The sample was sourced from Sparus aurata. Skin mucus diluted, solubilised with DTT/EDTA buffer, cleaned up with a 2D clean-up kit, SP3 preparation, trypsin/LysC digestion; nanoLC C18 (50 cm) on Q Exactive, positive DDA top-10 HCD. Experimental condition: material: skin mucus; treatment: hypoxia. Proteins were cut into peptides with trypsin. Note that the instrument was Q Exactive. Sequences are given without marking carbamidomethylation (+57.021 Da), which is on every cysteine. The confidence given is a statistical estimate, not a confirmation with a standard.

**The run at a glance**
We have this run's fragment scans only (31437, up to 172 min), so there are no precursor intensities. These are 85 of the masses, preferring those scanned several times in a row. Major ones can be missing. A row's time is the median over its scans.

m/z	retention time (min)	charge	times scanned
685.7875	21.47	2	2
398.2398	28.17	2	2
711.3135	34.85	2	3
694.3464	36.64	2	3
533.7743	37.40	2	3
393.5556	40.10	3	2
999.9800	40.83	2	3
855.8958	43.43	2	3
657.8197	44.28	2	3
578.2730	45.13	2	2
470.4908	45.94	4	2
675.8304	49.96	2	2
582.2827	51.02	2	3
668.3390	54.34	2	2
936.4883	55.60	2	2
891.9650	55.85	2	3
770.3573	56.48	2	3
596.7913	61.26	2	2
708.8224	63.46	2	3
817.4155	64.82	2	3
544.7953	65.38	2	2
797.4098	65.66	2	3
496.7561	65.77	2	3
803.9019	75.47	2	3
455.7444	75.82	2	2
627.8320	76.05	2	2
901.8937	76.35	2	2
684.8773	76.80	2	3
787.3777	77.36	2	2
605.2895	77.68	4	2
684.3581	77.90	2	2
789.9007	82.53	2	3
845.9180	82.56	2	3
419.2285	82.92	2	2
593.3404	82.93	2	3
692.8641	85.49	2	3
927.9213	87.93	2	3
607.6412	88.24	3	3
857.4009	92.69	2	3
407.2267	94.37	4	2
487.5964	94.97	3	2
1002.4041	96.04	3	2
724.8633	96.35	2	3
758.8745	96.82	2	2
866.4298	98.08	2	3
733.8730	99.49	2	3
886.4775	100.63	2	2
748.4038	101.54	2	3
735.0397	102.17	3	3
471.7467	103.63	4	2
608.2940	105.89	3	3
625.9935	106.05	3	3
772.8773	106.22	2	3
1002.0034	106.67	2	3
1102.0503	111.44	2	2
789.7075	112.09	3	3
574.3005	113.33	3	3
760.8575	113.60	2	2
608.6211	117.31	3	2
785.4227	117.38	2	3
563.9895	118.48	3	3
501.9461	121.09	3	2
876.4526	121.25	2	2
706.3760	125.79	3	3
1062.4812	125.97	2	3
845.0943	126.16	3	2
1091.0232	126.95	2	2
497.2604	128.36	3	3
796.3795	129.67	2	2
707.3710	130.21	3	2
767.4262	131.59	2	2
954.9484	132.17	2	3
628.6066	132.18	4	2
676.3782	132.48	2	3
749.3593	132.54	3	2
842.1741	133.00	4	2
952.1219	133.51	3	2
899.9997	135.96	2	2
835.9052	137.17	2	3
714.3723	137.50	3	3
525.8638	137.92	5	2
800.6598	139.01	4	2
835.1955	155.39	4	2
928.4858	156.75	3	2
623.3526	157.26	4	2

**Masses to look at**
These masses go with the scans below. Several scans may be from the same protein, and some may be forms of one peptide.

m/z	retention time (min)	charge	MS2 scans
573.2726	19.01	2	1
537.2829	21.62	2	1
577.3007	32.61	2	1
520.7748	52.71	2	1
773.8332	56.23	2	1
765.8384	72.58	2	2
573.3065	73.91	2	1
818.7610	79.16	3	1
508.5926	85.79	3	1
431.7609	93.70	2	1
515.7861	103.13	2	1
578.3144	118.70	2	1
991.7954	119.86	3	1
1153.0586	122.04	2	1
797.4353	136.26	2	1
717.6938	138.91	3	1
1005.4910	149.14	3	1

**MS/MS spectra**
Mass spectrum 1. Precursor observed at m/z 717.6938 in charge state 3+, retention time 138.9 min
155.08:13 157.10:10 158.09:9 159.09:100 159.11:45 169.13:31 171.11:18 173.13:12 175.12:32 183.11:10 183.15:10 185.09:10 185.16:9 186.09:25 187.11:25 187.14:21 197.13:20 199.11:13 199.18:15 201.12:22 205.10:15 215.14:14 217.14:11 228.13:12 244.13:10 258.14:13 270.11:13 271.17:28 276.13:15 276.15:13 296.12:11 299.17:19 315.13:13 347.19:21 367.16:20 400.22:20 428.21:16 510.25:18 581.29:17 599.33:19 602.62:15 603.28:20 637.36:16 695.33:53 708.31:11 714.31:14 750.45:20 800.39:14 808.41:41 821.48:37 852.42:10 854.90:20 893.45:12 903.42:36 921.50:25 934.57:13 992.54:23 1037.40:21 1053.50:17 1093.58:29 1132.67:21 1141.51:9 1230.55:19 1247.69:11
Top hit: GAGIEPGPDTYTALLNAYAEK (0.99)
Source protein: Leucine rich pentatricopeptide repeat containing (LRPPRC, A0A671YBL8)
Ion assignments:
276.15 → y2
347.19 → y3
510.25 → y4
581.29 → y5
695.33 → y6
808.41 → y7
921.50 → y8
992.54 → y9
1093.58 → y10
186.09 → b3
299.17 → b4
428.21 → b5
1230.55 → b13
258.14 → y2-H2O
1141.51 → b12-H2O
158.09 → a3
271.17 → a4
400.22 → a5
270.11 → int(GPD)
367.16 → int(PGPD)

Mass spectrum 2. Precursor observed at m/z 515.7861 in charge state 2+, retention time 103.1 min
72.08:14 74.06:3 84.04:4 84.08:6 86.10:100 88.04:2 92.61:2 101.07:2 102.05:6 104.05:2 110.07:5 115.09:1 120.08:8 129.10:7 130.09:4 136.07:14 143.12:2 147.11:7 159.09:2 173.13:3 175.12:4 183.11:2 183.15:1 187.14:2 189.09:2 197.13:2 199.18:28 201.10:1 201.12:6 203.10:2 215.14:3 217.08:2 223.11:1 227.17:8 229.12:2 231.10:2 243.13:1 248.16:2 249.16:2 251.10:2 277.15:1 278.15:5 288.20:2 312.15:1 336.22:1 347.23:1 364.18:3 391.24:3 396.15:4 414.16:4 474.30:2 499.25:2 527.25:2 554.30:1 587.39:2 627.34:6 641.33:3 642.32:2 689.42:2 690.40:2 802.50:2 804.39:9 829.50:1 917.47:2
Top hit: LLYSYLMK (0.99)
Source protein: Leucine rich pentatricopeptide repeat containing (LRPPRC, A0A671YBL8)
Ion assignments:
147.11 → y1
278.15 → y2
391.24 → y3
554.30 → y4
641.33 → y5
804.39 → y6
917.47 → y7
227.17 → b2
129.10 → y1-H2O
130.09 → y1-NH3
199.18 → a2
223.11 → int(YS-CO)
249.16 → int(LY-CO)
251.10 → int(YS)
277.15 → int(LY)
364.18 → int(LYS)
396.15 → int(YSY-H2O)
414.16 → int(YSY)
527.25 → int(LYSY)
84.08 → K-NH3 immonium
86.10 → L/I immonium
104.05 → M immonium
136.07 → Y immonium

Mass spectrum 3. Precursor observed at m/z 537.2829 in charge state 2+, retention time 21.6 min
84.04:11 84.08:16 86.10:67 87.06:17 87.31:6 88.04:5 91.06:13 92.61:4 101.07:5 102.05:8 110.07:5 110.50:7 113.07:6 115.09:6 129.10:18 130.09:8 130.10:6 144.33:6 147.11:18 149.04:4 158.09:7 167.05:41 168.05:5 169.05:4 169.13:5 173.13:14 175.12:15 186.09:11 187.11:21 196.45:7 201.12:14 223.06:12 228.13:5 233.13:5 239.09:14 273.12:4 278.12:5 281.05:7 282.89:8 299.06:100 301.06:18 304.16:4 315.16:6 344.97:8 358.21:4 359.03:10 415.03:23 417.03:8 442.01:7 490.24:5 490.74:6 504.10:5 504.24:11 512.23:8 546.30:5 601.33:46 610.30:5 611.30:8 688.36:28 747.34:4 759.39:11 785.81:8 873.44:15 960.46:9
Top hit: LSNASPTVER (0.99)
Source protein: Cyclin-dependent kinase inhibitor 1B (A0A671VHJ6)
Ion assignments:
175.12 → y1
304.16 → y2
601.33 → y5
688.36 → y6
759.39 → y7
873.44 → y8
960.46 → y9
201.12 → b2
315.16 → b3
158.09 → y1-NH3
173.13 → a2
273.12 → int(SNA)
84.04 → E-H2O immonium
86.10 → L/I immonium
87.06 → N immonium
102.05 → E immonium

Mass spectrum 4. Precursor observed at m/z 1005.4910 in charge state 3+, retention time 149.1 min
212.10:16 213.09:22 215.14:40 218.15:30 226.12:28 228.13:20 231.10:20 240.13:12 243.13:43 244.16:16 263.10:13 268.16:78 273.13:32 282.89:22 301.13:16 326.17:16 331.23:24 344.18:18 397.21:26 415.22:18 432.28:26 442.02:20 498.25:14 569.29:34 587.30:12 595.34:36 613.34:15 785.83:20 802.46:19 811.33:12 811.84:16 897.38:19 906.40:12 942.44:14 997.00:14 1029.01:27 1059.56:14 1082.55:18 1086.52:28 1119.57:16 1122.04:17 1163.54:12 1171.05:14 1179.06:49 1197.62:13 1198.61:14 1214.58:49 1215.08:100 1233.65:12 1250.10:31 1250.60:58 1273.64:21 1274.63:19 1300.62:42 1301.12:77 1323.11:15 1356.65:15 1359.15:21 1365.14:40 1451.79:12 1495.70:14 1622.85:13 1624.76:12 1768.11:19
Top hit: ATLETAANADCSLMDRDLMQVIYTLAK (0.90)
Source protein: Leucine rich pentatricopeptide repeat containing (LRPPRC, A0A671YBL8)
Ion assignments:
218.15 → y2
331.23 → y3
432.28 → y4
595.34 → y5
1029.01 → y17++
1086.52 → y18++
1122.04 → y19++
1179.06 → y20++
1214.58 → y21++
1250.10 → y22++
1300.62 → y23++
1365.14 → y24++
415.22 → b4
587.30 → b6
268.16 → b3-H2O
397.21 → b4-H2O
498.25 → b5-H2O
569.29 → b6-H2O
326.17 → int(TLE-H2O)
344.18 → int(TLE)
1215.08 → y21++ M+1
1250.60 → y22++ M+1
1301.12 → y23++ M+1

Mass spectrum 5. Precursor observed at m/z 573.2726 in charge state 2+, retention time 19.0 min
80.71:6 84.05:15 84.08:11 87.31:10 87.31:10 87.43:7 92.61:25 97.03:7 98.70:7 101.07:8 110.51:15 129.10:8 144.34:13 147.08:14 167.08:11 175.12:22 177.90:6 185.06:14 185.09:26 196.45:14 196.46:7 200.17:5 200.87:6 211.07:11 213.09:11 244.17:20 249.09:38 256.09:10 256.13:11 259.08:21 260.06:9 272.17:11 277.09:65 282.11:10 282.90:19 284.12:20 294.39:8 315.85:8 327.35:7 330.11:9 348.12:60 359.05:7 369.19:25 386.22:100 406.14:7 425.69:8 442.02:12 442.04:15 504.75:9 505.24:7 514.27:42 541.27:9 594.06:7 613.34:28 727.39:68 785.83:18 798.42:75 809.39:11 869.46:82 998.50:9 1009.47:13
Top hit: M(+15.99)EAANVQPNR (0.99)
Source protein: Leucine rich pentatricopeptide repeat containing (LRPPRC, A0A671YBL8)
Ion assignments:
175.12 → y1
386.22 → y3
514.27 → y4
613.34 → y5
727.39 → y6
798.42 → y7
869.46 → y8
998.50 → y9
277.09 → b2
348.12 → b3
369.19 → y3-NH3
213.09 → b2-CH4SO
259.08 → b2-H2O
284.12 → b3-CH4SO
330.11 → b3-H2O
249.09 → a2
541.27 → p-CH4SO++
84.05 → E-H2O immonium
101.07 → Q immonium

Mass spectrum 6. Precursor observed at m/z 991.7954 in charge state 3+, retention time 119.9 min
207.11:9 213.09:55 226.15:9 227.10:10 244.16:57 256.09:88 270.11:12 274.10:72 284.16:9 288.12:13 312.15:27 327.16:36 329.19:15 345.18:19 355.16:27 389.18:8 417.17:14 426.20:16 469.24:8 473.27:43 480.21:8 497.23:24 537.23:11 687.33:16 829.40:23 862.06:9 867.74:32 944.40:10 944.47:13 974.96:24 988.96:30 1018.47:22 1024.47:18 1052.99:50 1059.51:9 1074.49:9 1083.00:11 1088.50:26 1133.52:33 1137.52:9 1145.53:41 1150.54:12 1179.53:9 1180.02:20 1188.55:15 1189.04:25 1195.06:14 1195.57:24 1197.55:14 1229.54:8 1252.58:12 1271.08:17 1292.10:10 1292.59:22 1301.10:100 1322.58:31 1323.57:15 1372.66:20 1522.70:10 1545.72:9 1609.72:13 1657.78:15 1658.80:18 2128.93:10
Top hit: ADSVPDVNAGAGFDLGDALEDRAEDTQPK (0.99)
Source protein: Cell surface glycoprotein 1-like (si:ch211-39i22.1, A0A671Z454)
Ion assignments:
244.16 → y2
473.27 → y4
944.47 → y8
1059.51 → y9
1188.55 → y10
1372.66 → y12
1657.78 → y15
829.40 → y15++
988.96 → y18++
1024.47 → y19++
1052.99 → y20++
1088.50 → y21++
1145.53 → y22++
1195.06 → y23++
1252.58 → y24++
1301.10 → y25++
274.10 → b3
226.15 → y2-H2O
1292.10 → y25-H2O++
256.09 → b3-H2O
355.16 → b4-H2O
213.09 → int(PD)
284.16 → int(SVP)
312.15 → int(VPD)
327.16 → int(TQP)
426.20 → int(PDVN)
497.23 → int(PDVNA)
1195.57 → y23++ M+1
1292.59 → y25-H2O++ M+1

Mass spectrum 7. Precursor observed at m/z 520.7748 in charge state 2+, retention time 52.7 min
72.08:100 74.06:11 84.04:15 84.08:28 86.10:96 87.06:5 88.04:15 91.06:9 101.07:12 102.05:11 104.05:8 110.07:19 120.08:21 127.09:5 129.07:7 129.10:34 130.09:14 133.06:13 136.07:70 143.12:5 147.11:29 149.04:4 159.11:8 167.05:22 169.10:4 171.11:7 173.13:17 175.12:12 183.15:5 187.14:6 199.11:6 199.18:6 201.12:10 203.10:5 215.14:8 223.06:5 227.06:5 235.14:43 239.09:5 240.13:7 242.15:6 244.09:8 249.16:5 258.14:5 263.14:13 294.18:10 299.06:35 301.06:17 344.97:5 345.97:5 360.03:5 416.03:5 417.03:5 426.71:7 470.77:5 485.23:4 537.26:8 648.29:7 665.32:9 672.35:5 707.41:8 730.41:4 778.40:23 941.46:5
Top hit: VYIQNEFK (0.99)
Source protein: Leucine rich pentatricopeptide repeat containing (LRPPRC, A0A671YBL8)
Ion assignments:
147.11 → y1
294.18 → y2
537.26 → y4
665.32 → y5
778.40 → y6
941.46 → y7
263.14 → b2
129.10 → y1-H2O
130.09 → y1-NH3
648.29 → y5-NH3
235.14 → a2
242.15 → int(IQ)
244.09 → int(NE)
485.23 → int(IQNE)
72.08 → V immonium
84.04 → E-H2O immonium
84.08 → K-NH3 immonium
86.10 → L/I immonium
87.06 → N immonium
101.07 → Q immonium
102.05 → E immonium
120.08 → F immonium
136.07 → Y immonium

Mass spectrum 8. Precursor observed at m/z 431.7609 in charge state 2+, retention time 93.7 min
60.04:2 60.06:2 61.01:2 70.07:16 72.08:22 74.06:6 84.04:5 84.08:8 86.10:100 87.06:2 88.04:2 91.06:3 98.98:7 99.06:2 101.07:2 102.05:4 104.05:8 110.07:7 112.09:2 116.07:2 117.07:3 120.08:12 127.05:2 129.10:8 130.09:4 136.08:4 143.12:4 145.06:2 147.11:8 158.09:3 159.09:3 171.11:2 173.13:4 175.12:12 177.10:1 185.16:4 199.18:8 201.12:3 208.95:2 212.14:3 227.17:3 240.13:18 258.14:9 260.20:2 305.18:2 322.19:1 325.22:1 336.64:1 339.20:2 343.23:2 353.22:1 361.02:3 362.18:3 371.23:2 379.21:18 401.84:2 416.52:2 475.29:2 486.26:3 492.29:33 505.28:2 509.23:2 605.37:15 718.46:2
Top hit: GSLILGFR (0.99)
Source protein: Leucine rich pentatricopeptide repeat containing (LRPPRC, A0A671YBL8)
Ion assignments:
175.12 → y1
322.19 → y2
379.21 → y3
492.29 → y4
605.37 → y5
718.46 → y6
145.06 → b2
258.14 → b3
371.23 → b4
158.09 → y1-NH3
362.18 → y3-NH3
127.05 → b2-H2O
240.13 → b3-H2O
353.22 → b4-H2O
117.07 → a2
343.23 → a4
143.12 → int(LG-CO)
171.11 → int(LG)
173.13 → int(SL-CO)
199.18 → int(LI-CO)
201.12 → int(SL)
227.17 → int(LI)
60.04 → S immonium
86.10 → L/I immonium
112.09 → R-NH3 immonium
120.08 → F immonium

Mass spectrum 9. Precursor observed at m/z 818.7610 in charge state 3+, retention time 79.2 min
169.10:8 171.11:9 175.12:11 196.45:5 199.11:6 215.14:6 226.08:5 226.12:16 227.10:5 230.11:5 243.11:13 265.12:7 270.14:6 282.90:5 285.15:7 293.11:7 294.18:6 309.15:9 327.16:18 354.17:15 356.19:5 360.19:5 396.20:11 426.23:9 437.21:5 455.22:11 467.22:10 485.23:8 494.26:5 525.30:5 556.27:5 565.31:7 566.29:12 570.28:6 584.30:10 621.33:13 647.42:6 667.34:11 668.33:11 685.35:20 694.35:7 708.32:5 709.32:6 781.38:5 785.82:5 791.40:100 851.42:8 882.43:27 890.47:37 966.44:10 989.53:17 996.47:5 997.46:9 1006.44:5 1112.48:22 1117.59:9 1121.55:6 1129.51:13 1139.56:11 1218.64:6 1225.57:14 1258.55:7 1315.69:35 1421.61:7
Top hit: PATNTVTPQQTPTQVVPEYQVR (0.99)
Source protein: Leucine rich pentatricopeptide repeat containing (LRPPRC, A0A671YBL8)
Ion assignments:
175.12 → y1
565.31 → y4
694.35 → y5
791.40 → y6
396.20 → y6++
890.47 → y7
989.53 → y8
1117.59 → y9
1218.64 → y10
1315.69 → y11
169.10 → b2
270.14 → b3
485.23 → b5
584.30 → b6
685.35 → b7
1139.56 → b11
467.22 → b5-H2O
566.29 → b6-H2O
667.34 → b7-H2O
668.33 → b7-NH3
1121.55 → b11-H2O
171.11 → int(TP-CO)
199.11 → int(TP)
226.12 → int(PQ)
227.10 → int(PE)
230.11 → int(QT)
265.12 → int(EY-CO)
293.11 → int(EY)
309.15 → int(TPQ-H2O)
327.16 → int(TPQ)
354.17 → int(PQQ)
426.23 → int(VTPQ)
455.22 → int(TPQQ)
525.30 → int(PTQVV)

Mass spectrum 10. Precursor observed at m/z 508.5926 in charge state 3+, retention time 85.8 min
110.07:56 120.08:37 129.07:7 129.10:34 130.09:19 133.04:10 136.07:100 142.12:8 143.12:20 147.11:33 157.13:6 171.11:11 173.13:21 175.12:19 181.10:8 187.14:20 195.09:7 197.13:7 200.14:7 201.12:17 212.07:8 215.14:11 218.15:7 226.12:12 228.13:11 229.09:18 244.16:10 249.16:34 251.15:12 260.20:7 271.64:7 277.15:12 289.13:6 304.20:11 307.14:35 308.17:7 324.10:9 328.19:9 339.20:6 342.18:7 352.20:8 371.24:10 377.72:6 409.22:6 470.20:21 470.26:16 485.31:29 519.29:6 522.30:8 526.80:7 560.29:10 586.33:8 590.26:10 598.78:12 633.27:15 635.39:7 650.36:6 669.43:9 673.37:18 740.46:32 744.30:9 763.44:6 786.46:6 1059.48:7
Top hit: LTLHGLQQYYCK (0.99)
Source protein: a variant or close relative of RNA helicase (DDX39A, A0A671YEA2)
Ion assignments:
147.11 → y1
307.14 → y2
470.20 → y3
633.27 → y4
1059.48 → y8
598.78 → y9++
215.14 → b2
522.30 → b5
635.39 → b6
763.44 → b7
129.10 → y1-H2O
130.09 → y1-NH3
289.13 → y2-H2O
744.30 → y5-NH3
590.26 → y9-NH3++
197.13 → b2-H2O
187.14 → a2
308.17 → int(LHG)
352.20 → int(TLH)
409.22 → int(TLHG)
110.07 → H immonium
133.04 → C(cam) immonium
136.07 → Y immonium

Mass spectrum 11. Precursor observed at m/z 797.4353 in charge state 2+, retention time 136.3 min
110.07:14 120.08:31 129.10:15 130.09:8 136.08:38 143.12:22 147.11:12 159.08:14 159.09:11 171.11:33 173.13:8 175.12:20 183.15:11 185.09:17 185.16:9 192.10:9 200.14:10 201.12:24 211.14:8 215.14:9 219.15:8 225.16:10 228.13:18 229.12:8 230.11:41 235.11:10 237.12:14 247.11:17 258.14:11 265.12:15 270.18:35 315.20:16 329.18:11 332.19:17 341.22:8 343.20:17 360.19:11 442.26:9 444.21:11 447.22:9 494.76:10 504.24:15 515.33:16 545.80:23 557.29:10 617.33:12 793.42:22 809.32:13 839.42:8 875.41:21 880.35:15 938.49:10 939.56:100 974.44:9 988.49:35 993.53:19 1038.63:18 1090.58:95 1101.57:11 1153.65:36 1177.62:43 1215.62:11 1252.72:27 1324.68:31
Top hit: GLVFSPSIYDQVIR (0.99)
Source protein: Leucine rich pentatricopeptide repeat containing (LRPPRC, A0A671YBL8)
Ion assignments:
175.12 → y1
515.33 → y4
793.42 → y6
993.53 → y8
1090.58 → y9
545.80 → y9++
1177.62 → y10
1324.68 → y11
171.11 → b2
270.18 → b3
143.12 → a2
341.22 → int(QVI)
120.08 → F immonium
136.08 → Y immonium
Probable co-eluting peptide: TGAIVDVPVGVELLGR, 2+, precursor 797.97. Ions: b2 159.08, b3 230.11, b4 343.20, b5 442.26, b6 557.29, y9 939.56, y10 1038.63, y11 1153.65, y12 1252.72

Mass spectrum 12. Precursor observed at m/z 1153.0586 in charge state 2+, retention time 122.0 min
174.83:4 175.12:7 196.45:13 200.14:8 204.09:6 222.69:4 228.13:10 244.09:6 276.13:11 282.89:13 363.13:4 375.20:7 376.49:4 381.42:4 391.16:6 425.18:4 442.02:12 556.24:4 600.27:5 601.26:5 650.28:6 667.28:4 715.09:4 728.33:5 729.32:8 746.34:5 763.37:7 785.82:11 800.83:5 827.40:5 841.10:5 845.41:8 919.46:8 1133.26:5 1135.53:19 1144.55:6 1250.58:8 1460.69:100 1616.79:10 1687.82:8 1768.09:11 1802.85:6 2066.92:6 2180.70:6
Top hit: QVFQDAGVPLDSEGVLCSEVR (0.99)
Source protein: Leucine rich pentatricopeptide repeat containing (LRPPRC, A0A671YBL8)
Ion assignments:
175.12 → y1
650.28 → y5
763.37 → y6
919.46 → y8
1135.53 → y10
1460.69 → y13
1616.79 → y15
1687.82 → y16
1802.85 → y17
228.13 → b2
375.20 → b3
746.34 → b7
845.41 → b8
600.27 → b5-H2O
601.26 → b5-NH3
728.33 → b7-H2O
729.32 → b7-NH3
827.40 → b8-H2O
200.14 → a2
244.09 → int(QD)
276.13 → int(FQ)
391.16 → int(FQD)

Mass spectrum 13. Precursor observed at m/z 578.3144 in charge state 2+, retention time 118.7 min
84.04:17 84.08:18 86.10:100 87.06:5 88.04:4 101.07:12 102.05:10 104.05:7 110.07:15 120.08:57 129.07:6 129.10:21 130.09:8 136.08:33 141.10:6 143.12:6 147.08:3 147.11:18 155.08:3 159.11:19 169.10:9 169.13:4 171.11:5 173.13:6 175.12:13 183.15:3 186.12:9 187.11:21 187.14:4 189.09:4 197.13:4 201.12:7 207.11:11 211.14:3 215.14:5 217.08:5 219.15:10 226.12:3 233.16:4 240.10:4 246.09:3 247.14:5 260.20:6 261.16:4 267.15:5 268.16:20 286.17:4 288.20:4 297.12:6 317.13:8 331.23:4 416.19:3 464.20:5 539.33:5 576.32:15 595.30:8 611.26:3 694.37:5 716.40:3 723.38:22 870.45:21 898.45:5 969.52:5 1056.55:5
Top hit: VSVFFGGMAIK (0.99)
Source protein: a variant or close relative of RNA helicase (DDX39A, A0A671YEA2)
Ion assignments:
147.11 → y1
260.20 → y2
331.23 → y3
576.32 → y6
723.38 → y7
870.45 → y8
969.52 → y9
1056.55 → y10
187.11 → b2
286.17 → b3
129.10 → y1-H2O
130.09 → y1-NH3
169.10 → b2-H2O
268.16 → b3-H2O
159.11 → a2
219.15 → int(VF-CO)
246.09 → int(GGM)
247.14 → int(VF)
317.13 → int(GGMA)
84.08 → K-NH3 immonium
86.10 → L/I immonium
104.05 → M immonium
120.08 → F immonium

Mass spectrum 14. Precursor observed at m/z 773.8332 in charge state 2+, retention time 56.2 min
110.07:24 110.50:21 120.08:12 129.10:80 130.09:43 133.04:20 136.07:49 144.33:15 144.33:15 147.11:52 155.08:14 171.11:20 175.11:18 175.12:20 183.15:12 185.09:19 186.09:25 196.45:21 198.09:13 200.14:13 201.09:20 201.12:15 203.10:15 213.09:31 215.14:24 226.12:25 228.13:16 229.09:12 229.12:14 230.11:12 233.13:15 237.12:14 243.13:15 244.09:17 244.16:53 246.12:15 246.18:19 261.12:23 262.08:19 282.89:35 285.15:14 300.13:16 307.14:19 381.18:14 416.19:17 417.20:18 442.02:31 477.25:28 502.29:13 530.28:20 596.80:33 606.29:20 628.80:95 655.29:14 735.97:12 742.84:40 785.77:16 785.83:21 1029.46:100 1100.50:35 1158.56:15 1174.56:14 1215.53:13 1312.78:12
Top hit: ANNM(+15.99)APYYEGLCK (0.99)
Source protein: 26S proteasome non-ATPase regulatory subunit 6 (PSMD6, A0A671UKQ7)
Ion assignments:
147.11 → y1
307.14 → y2
477.25 → y4
606.29 → y5
1029.46 → y8
1100.50 → y9
186.09 → b2
300.13 → b3
129.10 → y1-H2O
130.09 → y1-NH3
133.04 → C(cam) immonium
136.07 → Y immonium

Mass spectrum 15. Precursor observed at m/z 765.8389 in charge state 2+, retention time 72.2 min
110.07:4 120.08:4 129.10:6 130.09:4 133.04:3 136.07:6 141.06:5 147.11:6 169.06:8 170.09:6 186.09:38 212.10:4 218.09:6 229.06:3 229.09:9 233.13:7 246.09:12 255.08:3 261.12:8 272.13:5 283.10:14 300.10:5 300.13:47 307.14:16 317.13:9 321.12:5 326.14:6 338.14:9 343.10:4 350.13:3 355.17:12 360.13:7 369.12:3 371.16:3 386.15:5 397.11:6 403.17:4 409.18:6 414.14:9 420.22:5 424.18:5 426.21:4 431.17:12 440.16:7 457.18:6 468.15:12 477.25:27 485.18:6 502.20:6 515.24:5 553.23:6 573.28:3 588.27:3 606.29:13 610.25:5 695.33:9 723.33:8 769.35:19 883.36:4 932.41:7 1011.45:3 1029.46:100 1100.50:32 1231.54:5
Compared with scan 14, this peptide measures about 15.99 Da lighter. The peaks in common include that scan's b2, b3, y1, y2, y4, y5, y8 and y9.
Top hit: ANNMAPYYEGLCK (0.99)
Source protein: 26S proteasome non-ATPase regulatory subunit 6 (PSMD6, A0A671UKQ7)
Ion assignments:
147.11 → y1
307.14 → y2
420.22 → y3
477.25 → y4
606.29 → y5
769.35 → y6
932.41 → y7
1029.46 → y8
515.24 → y8++
1100.50 → y9
1231.54 → y10
186.09 → b2
300.13 → b3
431.17 → b4
502.20 → b5
129.10 → y1-H2O
130.09 → y1-NH3
588.27 → y5-H2O
1011.45 → y8-H2O
169.06 → b2-NH3
283.10 → b3-NH3
414.14 → b4-NH3
485.18 → b5-NH3
272.13 → a3
403.17 → a4
218.09 → int(NM-CO)
229.09 → int(NN)
233.13 → int(PY-CO)
246.09 → int(NM)
261.12 → int(PY)
317.13 → int(NMA)
350.13 → int(YEG)
360.13 → int(NNM)
424.18 → int(PYY)
553.23 → int(PYYE)
610.25 → int(PYYEG)
723.33 → int(PYYEGL)
133.04 → C(cam) immonium
136.07 → Y immonium

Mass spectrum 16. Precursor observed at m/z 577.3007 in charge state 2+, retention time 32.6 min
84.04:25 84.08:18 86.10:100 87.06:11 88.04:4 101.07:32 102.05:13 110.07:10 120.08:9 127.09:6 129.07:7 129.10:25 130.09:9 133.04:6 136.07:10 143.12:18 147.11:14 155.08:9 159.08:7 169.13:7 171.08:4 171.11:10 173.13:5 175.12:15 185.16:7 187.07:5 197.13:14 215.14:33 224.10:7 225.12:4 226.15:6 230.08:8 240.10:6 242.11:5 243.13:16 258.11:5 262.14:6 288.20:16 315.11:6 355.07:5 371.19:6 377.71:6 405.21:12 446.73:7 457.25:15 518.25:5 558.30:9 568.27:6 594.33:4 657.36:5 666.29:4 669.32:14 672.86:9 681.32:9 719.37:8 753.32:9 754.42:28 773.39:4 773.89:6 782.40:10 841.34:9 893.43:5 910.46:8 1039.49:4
Top hit: GLNDPVTPANR (0.95)
Source protein: Leucine rich pentatricopeptide repeat containing (LRPPRC, A0A671YBL8)
Ion assignments:
175.12 → y1
457.25 → y4
558.30 → y5
657.36 → y6
754.42 → y7
377.71 → y7++
171.11 → b2
143.12 → a2
86.10 → L/I immonium
87.06 → N immonium
88.04 → D immonium
Probable co-eluting peptide: IEQITYSGNK, 2+, precursor 576.80. Ions: y1 147.11, b2 243.13, b3 371.19, y4 405.21, y5 568.27, y6 669.32, y7 782.40, y8 910.46

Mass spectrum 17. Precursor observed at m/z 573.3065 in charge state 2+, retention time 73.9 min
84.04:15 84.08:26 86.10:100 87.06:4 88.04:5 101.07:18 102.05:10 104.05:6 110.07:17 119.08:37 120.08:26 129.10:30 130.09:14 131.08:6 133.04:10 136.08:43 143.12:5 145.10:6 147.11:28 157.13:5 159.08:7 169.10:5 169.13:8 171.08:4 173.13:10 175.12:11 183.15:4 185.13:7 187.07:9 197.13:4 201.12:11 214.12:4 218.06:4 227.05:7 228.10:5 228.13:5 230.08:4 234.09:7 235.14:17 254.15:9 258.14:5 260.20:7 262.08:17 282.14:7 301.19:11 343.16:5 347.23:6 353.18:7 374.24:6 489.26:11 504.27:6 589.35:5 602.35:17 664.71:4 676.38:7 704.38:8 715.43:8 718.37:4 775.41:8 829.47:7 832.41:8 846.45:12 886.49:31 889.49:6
Top hit: EGIAADELSLK (0.99)
Source protein: Leucine rich pentatricopeptide repeat containing (LRPPRC, A0A671YBL8)
Ion assignments:
147.11 → y1
260.20 → y2
347.23 → y3
589.35 → y5
704.38 → y6
775.41 → y7
846.45 → y8
187.07 → b2
129.10 → y1-H2O
130.09 → y1-NH3
282.14 → b3-H2O
353.18 → b4-H2O
102.05 → a1
159.08 → a2
84.04 → E-H2O immonium
84.08 → K-NH3 immonium
86.10 → L/I immonium
88.04 → D immonium
Probable co-eluting peptide: TCGNILDNLK, 2+, precursor 574.29. Ions: b2 262.08, y3 374.24, y4 489.26, y5 602.35, y6 715.43, y7 829.47, y8 886.49

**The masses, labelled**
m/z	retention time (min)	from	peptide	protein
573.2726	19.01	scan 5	M(+15.99)EAANVQPNR	LRPPRC
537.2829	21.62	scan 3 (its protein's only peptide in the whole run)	LSNASPTVER	Cyclin-dependent kinase inhibitor 1B (A0A671VHJ6) (rests on one peptide)
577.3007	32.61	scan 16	GLNDPVTPANR	LRPPRC
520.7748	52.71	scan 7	VYIQNEFK	LRPPRC
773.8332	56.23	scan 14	ANNM(+15.99)APYYEGLCK	PSMD6
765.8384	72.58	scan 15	ANNMAPYYEGLCK	PSMD6
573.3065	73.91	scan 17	EGIAADELSLK	LRPPRC
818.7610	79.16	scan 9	PATNTVTPQQTPTQVVPEYQVR	LRPPRC
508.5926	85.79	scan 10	LTLHGLQQYYCK	a variant or close relative of DDX39A
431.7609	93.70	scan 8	GSLILGFR	LRPPRC
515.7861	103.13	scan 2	LLYSYLMK	LRPPRC
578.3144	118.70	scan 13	VSVFFGGMAIK	a variant or close relative of DDX39A
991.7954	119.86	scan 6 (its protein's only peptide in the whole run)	ADSVPDVNAGAGFDLGDALEDRAEDTQPK	si:ch211-39i22.1 (rests on one peptide)
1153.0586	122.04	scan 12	QVFQDAGVPLDSEGVLCSEVR	LRPPRC
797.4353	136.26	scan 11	GLVFSPSIYDQVIR	LRPPRC
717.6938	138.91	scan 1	GAGIEPGPDTYTALLNAYAEK	LRPPRC
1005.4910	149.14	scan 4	ATLETAANADCSLMDRDLMQVIYTLAK	LRPPRC

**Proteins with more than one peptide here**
- Scans 1, 2, 4, 5, 7, 8, 9, 11, 12, 16 and 17: 11 peptides of Leucine rich pentatricopeptide repeat containing (LRPPRC, A0A671YBL8). These scans cover residues 192-199, 209-218, 281-301, 309-335, 518-538, 567-574, 677-687, 1061-1082, 1106-1119, 1359-1366 and 1387-1397 of its 1439 residues.
- Scans 10 and 13: 2 peptides of RNA helicase (DDX39A, A0A671YEA2) or of its close relatives.